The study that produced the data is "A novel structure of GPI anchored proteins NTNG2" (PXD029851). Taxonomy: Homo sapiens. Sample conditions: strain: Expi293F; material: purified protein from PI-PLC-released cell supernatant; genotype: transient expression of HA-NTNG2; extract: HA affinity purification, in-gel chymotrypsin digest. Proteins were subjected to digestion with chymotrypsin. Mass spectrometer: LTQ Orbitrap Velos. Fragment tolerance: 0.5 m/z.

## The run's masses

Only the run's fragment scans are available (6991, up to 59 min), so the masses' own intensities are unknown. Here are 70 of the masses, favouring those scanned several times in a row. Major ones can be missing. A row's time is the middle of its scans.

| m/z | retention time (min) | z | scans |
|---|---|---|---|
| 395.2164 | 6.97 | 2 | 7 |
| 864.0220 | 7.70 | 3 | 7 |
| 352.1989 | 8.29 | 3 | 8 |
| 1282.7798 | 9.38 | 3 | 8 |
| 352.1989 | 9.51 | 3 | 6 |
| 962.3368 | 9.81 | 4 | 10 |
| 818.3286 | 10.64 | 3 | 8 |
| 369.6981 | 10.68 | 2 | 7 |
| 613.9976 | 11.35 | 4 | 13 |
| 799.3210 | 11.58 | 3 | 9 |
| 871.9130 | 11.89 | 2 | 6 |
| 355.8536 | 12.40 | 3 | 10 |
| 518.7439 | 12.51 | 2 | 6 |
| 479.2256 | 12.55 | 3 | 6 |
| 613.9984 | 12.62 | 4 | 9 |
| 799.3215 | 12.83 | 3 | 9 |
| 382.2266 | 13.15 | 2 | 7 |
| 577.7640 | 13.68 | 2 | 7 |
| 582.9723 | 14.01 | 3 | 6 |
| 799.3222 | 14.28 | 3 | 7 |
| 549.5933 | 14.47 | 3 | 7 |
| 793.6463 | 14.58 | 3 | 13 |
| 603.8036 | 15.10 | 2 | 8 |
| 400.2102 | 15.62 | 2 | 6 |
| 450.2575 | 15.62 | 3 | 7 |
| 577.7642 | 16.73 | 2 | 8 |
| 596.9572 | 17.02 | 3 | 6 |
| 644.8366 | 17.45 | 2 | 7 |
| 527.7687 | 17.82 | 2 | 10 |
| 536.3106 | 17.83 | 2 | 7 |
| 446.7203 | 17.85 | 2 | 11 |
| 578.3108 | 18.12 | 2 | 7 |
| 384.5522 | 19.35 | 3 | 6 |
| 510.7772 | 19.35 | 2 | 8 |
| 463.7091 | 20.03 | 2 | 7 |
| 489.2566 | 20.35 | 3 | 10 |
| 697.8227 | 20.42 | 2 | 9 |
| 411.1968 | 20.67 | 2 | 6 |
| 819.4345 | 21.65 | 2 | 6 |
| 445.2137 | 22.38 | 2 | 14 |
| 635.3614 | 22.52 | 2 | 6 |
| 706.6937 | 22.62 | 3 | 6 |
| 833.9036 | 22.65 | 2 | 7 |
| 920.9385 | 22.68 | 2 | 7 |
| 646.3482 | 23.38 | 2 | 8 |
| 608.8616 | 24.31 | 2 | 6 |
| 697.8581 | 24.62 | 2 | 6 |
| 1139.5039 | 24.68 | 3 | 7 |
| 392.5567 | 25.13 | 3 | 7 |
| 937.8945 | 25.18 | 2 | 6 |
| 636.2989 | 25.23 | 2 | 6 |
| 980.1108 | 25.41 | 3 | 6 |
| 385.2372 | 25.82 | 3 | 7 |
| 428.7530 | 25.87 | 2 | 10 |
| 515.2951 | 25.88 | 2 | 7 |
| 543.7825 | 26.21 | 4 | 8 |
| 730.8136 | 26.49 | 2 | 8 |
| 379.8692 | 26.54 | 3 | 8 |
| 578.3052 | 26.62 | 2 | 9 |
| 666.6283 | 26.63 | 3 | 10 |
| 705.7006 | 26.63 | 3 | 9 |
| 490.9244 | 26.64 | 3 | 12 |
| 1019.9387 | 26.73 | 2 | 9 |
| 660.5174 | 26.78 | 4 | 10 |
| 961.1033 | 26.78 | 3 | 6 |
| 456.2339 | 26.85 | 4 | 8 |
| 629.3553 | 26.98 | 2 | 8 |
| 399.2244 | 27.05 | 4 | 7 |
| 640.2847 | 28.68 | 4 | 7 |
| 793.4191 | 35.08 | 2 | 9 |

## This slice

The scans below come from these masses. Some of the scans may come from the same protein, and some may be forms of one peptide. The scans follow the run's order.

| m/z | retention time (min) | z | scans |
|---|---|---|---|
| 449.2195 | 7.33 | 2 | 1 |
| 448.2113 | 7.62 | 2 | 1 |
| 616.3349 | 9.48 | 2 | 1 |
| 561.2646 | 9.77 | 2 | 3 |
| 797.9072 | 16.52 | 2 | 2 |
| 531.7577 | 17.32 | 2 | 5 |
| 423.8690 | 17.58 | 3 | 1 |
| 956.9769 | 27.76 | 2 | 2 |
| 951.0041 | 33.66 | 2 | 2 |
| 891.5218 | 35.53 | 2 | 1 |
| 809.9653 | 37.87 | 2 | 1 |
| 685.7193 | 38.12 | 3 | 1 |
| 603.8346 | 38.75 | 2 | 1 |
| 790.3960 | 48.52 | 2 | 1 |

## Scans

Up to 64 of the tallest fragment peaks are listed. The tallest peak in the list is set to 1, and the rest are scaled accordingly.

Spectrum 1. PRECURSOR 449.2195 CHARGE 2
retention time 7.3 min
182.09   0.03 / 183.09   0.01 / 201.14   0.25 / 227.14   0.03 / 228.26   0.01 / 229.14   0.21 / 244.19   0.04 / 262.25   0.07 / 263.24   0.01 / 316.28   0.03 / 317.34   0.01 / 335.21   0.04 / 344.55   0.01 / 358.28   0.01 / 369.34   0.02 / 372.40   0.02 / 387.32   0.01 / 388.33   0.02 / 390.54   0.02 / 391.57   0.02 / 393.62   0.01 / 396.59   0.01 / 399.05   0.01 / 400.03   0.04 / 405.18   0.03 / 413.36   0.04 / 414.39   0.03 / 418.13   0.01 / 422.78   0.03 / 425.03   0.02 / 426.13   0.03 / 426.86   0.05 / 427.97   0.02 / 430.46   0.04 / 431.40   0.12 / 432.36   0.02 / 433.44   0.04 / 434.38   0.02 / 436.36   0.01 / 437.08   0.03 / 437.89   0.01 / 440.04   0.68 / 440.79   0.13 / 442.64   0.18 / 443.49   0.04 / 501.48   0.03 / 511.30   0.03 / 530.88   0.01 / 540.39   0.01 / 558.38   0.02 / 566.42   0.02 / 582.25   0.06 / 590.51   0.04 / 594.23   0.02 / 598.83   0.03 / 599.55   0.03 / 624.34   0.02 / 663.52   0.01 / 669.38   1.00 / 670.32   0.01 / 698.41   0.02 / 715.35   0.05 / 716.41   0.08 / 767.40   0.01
Marked peaks: 182.09 y_1, 511.30 y_4, 582.25 y_5, 669.38 y_6, 335.21 y_6²⁺, 229.14 b_2, 316.28 b_3, 716.41 b_7, 201.14 a_2, 440.04 precursor-H2O²⁺, 670.32 y_6 13C
Best hit: DISASNKY
Certainty: 0.80
Alternatives: DISAKSNY (prob. 0.05)
Different peptides fit this precursor.

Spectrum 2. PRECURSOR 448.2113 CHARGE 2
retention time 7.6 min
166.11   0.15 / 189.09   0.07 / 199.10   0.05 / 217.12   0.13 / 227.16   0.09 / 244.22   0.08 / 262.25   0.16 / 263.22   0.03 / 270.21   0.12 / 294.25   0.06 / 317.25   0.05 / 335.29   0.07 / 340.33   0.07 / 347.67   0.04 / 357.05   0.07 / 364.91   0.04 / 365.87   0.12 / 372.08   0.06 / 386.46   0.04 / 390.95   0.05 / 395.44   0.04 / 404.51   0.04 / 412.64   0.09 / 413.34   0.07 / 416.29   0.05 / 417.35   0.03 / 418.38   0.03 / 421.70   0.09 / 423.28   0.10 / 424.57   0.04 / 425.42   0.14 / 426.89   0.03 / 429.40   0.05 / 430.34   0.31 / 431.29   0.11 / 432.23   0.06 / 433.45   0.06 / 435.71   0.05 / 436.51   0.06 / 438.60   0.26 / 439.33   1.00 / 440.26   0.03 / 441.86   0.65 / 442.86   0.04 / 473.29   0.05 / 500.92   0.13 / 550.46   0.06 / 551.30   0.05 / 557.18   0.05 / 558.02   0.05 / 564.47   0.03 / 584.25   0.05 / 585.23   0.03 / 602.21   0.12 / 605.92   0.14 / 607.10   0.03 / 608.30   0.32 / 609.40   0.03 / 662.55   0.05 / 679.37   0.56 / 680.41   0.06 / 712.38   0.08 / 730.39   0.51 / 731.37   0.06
Marked peaks: 166.11 y_1, 294.25 y_2, 423.28 y_3, 608.30 y_5, 679.37 y_6, 217.12 b_2, 473.29 b_5, 602.21 b_6, 730.39 b_7, 365.87 b_7²⁺, 199.10 b_2-H2O, 270.21 b_3-H2O, 584.25 b_6-H2O, 712.38 b_7-H2O, 189.09 a_2, 439.33 precursor-H2O²⁺, 609.40 y_5 13C, 680.41 y_6 13C, 731.37 b_7 13C
Best hit: DTAGQEKF
Certainty: 0.99

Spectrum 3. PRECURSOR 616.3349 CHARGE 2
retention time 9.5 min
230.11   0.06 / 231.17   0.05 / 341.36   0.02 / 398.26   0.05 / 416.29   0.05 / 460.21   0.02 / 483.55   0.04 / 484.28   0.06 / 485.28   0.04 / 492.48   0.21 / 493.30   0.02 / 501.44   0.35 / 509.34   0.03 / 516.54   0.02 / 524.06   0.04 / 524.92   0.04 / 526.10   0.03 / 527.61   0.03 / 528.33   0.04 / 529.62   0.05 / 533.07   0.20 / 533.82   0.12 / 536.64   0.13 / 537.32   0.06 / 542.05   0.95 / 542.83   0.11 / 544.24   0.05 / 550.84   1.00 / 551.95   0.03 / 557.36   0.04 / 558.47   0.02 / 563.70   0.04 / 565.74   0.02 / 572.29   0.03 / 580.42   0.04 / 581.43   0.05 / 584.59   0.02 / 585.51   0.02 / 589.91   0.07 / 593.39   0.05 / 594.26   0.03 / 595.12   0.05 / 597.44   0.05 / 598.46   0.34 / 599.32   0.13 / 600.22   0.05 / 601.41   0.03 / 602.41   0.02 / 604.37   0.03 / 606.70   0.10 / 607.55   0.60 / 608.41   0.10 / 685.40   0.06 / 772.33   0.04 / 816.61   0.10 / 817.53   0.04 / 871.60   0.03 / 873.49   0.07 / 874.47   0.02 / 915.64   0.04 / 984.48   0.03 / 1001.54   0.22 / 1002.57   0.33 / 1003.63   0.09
Marked peaks: 231.17 y_2, 460.21 y_4, 816.61 y_7, 915.64 y_8, 1002.57 y_9, 230.11 b_2, 416.29 b_4, 873.49 b_8, 1001.54 b_9, 501.44 b_9²⁺, 550.84 b_10²⁺, 398.26 b_4-H2O, 984.48 b_9-NH3, 607.55 precursor-H2O²⁺, 817.53 y_7 13C, 874.47 b_8 13C, 1003.63 y_9 13C
Best hit: TQSVKNNTQVL
Certainty: 0.99

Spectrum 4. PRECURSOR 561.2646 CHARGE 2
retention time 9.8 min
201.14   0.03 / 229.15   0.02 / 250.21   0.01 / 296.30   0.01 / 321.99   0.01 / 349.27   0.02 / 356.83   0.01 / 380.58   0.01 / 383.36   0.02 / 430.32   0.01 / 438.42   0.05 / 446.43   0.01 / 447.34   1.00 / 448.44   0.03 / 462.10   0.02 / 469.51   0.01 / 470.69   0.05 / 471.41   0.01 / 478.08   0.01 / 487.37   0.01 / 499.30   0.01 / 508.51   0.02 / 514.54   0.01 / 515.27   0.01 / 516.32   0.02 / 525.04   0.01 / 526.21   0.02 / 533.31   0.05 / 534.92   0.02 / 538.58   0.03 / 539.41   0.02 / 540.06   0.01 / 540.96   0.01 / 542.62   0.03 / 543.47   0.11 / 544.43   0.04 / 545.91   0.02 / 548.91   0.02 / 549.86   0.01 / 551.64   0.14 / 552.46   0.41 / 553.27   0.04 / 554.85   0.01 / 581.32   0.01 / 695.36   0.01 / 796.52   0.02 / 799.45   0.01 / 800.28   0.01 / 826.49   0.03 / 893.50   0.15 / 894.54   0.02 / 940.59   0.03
Marked peaks: 893.50 y_7, 447.34 y_7²⁺, 826.49 b_7, 940.59 b_8, 438.42 y_7-H2O²⁺, 201.14 a_2, 552.46 precursor-H2O²⁺, 894.54 y_7 13C
Best hit: DLPTNRENY
Certainty: 0.99

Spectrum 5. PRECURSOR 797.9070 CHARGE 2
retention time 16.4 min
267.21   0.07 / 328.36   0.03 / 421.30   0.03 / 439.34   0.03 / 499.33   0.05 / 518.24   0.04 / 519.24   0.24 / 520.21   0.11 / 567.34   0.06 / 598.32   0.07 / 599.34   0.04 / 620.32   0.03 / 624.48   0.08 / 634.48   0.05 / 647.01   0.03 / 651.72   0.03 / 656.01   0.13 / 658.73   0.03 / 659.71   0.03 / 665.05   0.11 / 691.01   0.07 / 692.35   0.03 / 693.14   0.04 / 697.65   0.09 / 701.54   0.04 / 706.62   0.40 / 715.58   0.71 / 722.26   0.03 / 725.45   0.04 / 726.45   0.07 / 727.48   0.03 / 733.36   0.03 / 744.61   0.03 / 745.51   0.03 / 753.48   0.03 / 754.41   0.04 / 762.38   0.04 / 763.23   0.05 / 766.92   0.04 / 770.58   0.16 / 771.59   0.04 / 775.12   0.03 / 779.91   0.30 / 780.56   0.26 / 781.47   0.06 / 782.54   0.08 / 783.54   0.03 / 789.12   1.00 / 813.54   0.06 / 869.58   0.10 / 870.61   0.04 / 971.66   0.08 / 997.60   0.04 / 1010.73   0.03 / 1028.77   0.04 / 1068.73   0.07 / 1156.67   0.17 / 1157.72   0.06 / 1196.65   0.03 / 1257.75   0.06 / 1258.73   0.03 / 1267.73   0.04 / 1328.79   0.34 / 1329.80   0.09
Marked peaks: 267.21 y_2, 439.34 y_4, 567.34 y_5, 624.48 y_6, 725.45 y_7, 782.54 y_8, 869.58 y_9, 997.60 y_10, 1068.73 y_11, 1196.65 y_12, 1267.73 y_13, 634.48 y_13²⁺, 691.01 y_14²⁺, 328.36 b_3, 598.32 b_6, 726.45 b_7, 813.54 b_8, 971.66 b_10, 1156.67 b_12, 1257.75 b_13, 1328.79 b_14, 665.05 b_14²⁺, 715.58 b_15²⁺, 421.30 y_4-H2O, 1010.73 b_11-H2O, 656.01 b_14-H2O²⁺, 706.62 b_15-H2O²⁺, 789.12 precursor-H2O²⁺, 599.34 b_6 13C, 727.48 b_7 13C, 783.54 y_8 13C, 1157.72 b_12 13C, 1258.73 b_13 13C, 1329.80 b_14 13C
Best hit: DVIAQAQSGTGKTATF
Certainty: 0.99

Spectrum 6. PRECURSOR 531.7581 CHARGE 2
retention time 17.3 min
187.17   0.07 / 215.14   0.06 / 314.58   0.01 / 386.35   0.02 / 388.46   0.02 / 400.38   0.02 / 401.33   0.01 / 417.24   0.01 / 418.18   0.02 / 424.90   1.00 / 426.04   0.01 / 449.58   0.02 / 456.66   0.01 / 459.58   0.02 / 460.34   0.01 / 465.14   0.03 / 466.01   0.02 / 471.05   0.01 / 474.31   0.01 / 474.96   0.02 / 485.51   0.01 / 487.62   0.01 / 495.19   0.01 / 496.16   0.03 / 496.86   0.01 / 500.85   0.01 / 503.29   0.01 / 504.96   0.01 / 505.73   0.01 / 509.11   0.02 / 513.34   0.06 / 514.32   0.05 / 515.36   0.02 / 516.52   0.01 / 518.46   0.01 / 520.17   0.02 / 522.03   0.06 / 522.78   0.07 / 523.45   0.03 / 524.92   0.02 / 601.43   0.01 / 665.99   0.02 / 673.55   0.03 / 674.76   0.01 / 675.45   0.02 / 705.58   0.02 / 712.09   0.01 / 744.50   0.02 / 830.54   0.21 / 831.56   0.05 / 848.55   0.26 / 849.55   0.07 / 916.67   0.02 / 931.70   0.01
Marked peaks: no assignments
Best hit: none found

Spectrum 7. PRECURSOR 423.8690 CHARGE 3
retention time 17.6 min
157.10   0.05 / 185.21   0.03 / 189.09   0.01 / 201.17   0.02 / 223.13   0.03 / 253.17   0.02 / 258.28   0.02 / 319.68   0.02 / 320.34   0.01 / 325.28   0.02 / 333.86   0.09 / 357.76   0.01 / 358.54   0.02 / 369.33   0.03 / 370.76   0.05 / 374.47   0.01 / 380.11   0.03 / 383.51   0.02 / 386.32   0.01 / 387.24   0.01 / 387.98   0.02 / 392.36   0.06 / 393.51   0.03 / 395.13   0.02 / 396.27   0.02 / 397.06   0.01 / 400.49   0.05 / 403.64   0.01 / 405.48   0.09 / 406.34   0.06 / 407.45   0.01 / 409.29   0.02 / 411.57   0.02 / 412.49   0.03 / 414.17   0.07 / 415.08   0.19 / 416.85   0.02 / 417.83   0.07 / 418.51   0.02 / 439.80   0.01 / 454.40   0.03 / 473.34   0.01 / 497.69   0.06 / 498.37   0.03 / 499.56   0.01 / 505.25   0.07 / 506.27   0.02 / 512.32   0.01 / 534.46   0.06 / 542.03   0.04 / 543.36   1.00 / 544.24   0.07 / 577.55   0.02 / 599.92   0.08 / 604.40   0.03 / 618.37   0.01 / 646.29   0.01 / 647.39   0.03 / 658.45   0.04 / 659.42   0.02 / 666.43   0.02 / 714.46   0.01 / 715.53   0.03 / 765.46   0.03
Marked peaks: 505.25 y_4, 604.40 y_5, 258.28 b_2, 666.43 b_6, 333.86 b_6²⁺, 765.46 b_7, 506.27 y_4 13C
Best hit: C(cam)PEAHAVFLEP
Certainty: 0.80

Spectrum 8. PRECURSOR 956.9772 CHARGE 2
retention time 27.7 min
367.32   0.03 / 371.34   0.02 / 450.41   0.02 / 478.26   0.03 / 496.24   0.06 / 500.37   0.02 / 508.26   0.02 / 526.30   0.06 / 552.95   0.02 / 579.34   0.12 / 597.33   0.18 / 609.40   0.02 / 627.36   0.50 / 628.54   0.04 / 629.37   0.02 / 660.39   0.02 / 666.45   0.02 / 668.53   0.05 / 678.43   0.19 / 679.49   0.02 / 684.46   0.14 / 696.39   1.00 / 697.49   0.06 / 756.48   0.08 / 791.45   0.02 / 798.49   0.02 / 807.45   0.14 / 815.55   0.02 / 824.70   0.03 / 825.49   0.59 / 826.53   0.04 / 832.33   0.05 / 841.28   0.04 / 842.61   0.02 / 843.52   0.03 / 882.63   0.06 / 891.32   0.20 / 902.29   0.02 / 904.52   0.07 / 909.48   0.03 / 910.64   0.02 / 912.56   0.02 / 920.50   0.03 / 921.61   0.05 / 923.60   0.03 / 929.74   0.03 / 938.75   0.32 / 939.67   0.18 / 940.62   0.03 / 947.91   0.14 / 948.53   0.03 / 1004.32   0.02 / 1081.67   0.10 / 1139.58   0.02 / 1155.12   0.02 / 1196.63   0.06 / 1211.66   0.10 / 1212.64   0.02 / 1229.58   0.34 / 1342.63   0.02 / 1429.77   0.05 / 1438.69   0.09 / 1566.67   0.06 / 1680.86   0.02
Marked peaks: 832.33 y_7, 1229.58 y_11, 1342.63 y_12, 1429.77 y_13, 684.46 b_7, 909.48 b_9, 1081.67 b_11, 1196.63 b_12, 1438.69 b_14, 1566.67 b_15, 1680.86 b_16, 1211.66 y_11-H2O, 666.45 b_7-H2O, 891.32 b_9-H2O, 947.91 precursor-H2O²⁺
Best hit: LPSGESLPQTADEIQNTL
Certainty: 0.99

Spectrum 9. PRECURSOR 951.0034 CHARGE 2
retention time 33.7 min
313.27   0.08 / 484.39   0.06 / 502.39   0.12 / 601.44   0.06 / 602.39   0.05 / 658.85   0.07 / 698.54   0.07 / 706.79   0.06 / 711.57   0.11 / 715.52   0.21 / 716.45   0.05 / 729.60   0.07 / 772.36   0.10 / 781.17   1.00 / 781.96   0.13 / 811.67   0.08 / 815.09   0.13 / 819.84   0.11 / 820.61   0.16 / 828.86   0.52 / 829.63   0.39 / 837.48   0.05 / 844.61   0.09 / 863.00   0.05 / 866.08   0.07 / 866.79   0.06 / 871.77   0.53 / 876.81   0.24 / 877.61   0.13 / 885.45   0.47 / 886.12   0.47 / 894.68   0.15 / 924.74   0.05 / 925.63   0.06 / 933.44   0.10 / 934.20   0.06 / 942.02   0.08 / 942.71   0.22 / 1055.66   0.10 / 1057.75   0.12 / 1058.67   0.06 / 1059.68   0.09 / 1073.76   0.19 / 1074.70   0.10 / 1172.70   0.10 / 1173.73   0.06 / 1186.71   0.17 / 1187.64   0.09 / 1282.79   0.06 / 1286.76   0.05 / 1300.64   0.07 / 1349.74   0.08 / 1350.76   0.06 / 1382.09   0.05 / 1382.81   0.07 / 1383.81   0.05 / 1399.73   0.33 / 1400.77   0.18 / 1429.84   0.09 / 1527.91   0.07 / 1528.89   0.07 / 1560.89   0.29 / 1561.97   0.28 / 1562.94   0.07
Marked peaks: 502.39 y_4, 601.44 y_5, 729.60 y_6, 844.61 y_7, 1073.76 y_9, 1186.71 y_10, 1349.74 y_11, 1560.89 y_13, 781.17 y_13²⁺, 837.48 y_14²⁺, 866.08 y_15²⁺, 894.68 y_16²⁺, 715.52 b_7, 1057.75 b_10, 1172.70 b_11, 1300.64 b_12, 1399.73 b_13, 1527.91 b_14, 484.39 y_4-H2O, 711.57 y_6-H2O, 1055.66 y_9-H2O, 698.54 b_7-NH3, 811.67 b_8-NH3, 924.74 b_9-H2O, 925.63 b_9-NH3, 1282.79 b_12-H2O, 1382.81 b_13-NH3, 313.27 a_4, 885.45 b_16²⁺ or y_16-H2O²⁺, 942.02 precursor-H2O²⁺, 716.45 b_7 13C, 1058.67 b_10 13C, 1074.70 y_9 13C, 1173.73 b_11 13C, 1187.64 y_10 13C, 1350.76 y_11 13C, 1383.81 b_13-NH3 13C, 1400.77 b_13 13C, 1528.89 b_14 13C, 1561.97 y_13 13C
Best hit: IGGLPNYLNDDQVKELL
Certainty: 0.99

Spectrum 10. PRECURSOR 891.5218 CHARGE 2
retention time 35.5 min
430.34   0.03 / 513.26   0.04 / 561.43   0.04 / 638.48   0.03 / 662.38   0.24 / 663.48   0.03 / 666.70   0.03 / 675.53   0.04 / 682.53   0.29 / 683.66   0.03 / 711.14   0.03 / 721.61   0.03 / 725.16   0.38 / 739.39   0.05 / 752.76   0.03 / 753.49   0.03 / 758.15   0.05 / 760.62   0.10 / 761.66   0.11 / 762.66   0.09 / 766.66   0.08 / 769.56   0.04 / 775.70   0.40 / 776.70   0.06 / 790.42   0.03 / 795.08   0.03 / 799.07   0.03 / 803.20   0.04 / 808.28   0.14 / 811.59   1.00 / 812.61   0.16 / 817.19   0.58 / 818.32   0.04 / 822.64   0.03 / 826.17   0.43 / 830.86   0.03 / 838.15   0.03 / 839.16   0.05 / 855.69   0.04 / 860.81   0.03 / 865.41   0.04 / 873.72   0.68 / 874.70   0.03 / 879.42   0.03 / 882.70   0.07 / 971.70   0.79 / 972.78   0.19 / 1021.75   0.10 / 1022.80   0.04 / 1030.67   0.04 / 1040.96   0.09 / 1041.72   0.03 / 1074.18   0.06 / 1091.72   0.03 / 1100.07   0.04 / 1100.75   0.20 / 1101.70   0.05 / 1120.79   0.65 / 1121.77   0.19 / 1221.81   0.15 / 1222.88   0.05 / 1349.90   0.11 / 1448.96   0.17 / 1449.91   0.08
Marked peaks: 561.43 y_5, 662.38 y_6, 761.66 y_7, 971.70 y_9, 1100.75 y_10, 682.53 b_6, 811.59 b_7, 1021.75 b_9, 1120.79 b_10, 1221.81 b_11, 1349.90 b_12, 1448.96 b_13, 725.16 b_13²⁺, 775.70 b_14²⁺, 826.17 b_15²⁺, 766.66 b_14-H2O²⁺, 882.70 precursor-H2O²⁺, 663.48 y_6 13C, 683.66 b_6 13C, 812.61 b_7 13C, 972.78 y_9 13C, 1022.80 b_9 13C, 1101.70 y_10 13C, 1121.77 b_10 13C, 1222.88 b_11 13C, 1449.91 b_13 13C
Best hit: AVERLLEPLVTQVTTL
Certainty: 0.99

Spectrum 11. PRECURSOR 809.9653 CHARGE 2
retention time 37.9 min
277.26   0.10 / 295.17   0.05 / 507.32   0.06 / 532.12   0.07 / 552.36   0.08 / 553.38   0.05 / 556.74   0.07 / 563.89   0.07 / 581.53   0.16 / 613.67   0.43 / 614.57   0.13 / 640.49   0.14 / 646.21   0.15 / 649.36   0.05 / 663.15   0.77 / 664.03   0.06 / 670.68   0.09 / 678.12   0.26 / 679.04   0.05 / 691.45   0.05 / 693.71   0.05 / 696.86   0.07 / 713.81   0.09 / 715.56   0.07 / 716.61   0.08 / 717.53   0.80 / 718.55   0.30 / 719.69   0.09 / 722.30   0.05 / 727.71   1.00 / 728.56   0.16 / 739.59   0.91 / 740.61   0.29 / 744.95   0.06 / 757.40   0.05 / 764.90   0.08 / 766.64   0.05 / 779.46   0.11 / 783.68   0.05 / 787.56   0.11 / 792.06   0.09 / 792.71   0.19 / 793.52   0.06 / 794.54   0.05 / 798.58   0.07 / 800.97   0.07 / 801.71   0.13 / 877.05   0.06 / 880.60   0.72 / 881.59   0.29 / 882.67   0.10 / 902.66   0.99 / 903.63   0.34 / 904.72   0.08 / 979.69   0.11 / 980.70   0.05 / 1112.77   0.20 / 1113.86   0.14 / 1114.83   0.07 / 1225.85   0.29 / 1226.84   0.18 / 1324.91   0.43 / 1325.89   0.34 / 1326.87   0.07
Marked peaks: 295.17 y_2, 507.32 y_4, 717.53 y_6, 880.60 y_7, 979.69 y_8, 640.49 b_6, 739.59 b_7, 902.66 b_8, 1112.77 b_10, 1225.85 b_11, 613.67 b_11²⁺, 1324.91 b_12, 663.15 b_12²⁺, 727.71 b_13²⁺, 277.26 y_2-H2O, 800.97 precursor-H2O²⁺, 718.55 y_6 13C, 740.61 b_7 13C, 881.59 y_7 13C, 903.63 b_8 13C, 980.70 y_8 13C, 1113.86 b_10 13C, 1226.84 b_11 13C, 1325.89 b_12 13C
Best hit: VVRDAVVYPILVEF
Certainty: 0.99

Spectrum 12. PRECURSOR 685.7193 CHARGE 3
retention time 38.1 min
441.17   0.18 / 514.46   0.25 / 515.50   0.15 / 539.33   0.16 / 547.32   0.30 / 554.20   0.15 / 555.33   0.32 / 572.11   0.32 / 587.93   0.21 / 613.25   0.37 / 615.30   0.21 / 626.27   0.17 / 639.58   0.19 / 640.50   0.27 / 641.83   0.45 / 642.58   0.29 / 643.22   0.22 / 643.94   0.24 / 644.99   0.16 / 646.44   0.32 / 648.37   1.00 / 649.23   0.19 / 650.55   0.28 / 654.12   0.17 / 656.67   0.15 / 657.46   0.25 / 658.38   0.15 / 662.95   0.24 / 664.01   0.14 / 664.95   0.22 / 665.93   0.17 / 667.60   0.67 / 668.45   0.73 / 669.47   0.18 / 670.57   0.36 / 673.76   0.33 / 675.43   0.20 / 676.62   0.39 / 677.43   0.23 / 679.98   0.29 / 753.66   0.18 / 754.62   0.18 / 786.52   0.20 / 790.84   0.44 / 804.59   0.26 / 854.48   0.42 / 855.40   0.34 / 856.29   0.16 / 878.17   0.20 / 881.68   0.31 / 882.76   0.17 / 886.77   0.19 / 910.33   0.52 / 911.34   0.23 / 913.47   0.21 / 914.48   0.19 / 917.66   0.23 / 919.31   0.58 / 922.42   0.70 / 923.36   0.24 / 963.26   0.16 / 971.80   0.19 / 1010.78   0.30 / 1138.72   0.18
Marked peaks: 547.32 y_5, 675.43 y_6, 804.59 y_7, 917.66 y_8, 587.93 y_10²⁺, 886.77 y_15²⁺, 922.42 y_16²⁺, 971.80 y_17²⁺, 648.37 y_17³⁺, 640.50 b_6, 753.66 b_7, 881.68 b_8, 1010.78 b_9, 1138.72 b_10, 790.84 b_14²⁺, 854.48 b_15²⁺, 919.31 b_16²⁺, 613.25 b_16³⁺, 786.52 y_7-H2O, 679.98 precursor-H2O³⁺, 882.76 b_8 13C
Best hit: (ac)-AVAVRTLQEQLEKAKESL
Certainty: 0.99

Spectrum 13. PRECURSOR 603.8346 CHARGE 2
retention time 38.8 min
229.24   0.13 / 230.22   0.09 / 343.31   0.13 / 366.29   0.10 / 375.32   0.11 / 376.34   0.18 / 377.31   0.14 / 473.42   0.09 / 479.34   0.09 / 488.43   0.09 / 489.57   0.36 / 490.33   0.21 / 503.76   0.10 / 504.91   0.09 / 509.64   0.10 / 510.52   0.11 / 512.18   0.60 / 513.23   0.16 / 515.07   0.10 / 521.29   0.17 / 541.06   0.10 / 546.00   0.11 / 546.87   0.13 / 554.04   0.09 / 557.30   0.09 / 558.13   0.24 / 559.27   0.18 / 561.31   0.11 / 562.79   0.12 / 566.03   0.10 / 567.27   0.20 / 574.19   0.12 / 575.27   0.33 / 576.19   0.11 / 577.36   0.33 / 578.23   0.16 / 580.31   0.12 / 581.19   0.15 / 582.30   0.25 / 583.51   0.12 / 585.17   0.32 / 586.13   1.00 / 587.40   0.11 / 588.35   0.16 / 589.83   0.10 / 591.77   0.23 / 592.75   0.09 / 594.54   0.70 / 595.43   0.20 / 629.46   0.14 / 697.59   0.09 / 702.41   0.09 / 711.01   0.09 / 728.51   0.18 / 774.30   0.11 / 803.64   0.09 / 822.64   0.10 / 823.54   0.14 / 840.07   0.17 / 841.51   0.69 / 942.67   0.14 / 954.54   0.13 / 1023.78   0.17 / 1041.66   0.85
Marked peaks: 366.29 y_3, 479.34 y_4, 822.64 y_7, 629.46 b_6, 728.51 b_7, 841.51 b_8, 942.67 b_9, 1041.66 b_10, 823.54 b_8-H2O, 594.54 precursor-H2O²⁺
Best hit: SLLADEVITVF
Certainty: 0.99

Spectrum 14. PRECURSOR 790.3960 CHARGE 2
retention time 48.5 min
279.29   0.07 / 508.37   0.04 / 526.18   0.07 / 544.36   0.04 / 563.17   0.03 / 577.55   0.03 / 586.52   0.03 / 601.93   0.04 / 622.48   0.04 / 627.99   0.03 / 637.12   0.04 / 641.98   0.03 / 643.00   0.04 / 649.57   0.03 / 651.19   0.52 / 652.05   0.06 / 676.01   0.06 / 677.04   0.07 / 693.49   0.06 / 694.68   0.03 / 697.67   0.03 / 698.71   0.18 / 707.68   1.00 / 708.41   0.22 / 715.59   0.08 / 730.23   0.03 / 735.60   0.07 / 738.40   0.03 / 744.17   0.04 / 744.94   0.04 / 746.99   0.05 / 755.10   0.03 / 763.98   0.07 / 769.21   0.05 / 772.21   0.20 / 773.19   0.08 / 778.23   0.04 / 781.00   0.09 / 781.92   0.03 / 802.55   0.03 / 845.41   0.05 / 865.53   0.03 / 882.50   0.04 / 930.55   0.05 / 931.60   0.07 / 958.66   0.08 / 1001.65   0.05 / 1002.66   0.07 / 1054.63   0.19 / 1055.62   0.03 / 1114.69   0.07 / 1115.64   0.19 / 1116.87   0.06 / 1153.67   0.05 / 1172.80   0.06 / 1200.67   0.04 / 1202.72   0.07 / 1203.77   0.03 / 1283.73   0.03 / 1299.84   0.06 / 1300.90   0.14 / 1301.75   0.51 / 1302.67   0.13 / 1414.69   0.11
Marked peaks: 279.29 y_2, 622.48 y_5, 735.60 y_6, 882.50 y_7, 1054.63 y_9, 1153.67 y_10, 698.71 b_7, 845.41 b_8, 958.66 b_9, 1202.72 b_11, 1301.75 b_12, 1414.69 b_13, 508.37 b_5-H2O, 1283.73 b_12-H2O, 1203.77 b_11 13C, 1302.67 b_12 13C
Best hit: TLPDVGDFLDEVLF
Certainty: 0.99

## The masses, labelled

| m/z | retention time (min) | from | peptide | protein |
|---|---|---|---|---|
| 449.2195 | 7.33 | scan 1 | DISASNKY (uncertain) | - |
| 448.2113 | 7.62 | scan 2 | DTAGQEKF | RAN (or a close relative) |
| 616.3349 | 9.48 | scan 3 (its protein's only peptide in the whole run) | TQSVKNNTQVL | SNRPD2 (rests on one peptide) |
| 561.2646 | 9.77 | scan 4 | DLPTNRENY | EIF4A1 (or a close relative) |
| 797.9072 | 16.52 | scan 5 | DVIAQAQSGTGKTATF | EIF4A1 (or a close relative) |
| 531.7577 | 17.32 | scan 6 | unknown | - |
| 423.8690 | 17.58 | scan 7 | C(cam)PEAHAVFLEP (uncertain) | - |
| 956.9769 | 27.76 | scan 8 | LPSGESLPQTADEIQNTL | ADRM1 |
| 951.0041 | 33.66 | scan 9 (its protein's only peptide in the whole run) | IGGLPNYLNDDQVKELL | U2AF2 (rests on one peptide) |
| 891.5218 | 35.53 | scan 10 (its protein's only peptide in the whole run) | AVERLLEPLVTQVTTL | CTNNA1 (rests on one peptide) |
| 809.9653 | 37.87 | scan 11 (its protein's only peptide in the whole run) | VVRDAVVYPILVEF | HYOU1 (rests on one peptide) |
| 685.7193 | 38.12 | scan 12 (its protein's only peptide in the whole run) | (ac)-AVAVRTLQEQLEKAKESL | PNN (rests on one peptide) |
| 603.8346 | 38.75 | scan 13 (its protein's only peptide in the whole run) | SLLADEVITVF | SH3GLB1 (rests on one peptide) |
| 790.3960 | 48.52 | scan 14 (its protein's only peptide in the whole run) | TLPDVGDFLDEVLF | HNRNPUL1 (rests on one peptide) |

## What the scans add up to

- Scans 4 and 5: 2 peptides of Eukaryotic initiation factor 4A-I (EIF4A1, P60842). These scans cover residues 71-86 and 348-356 of its 406 residues. Each could also come from a close relative.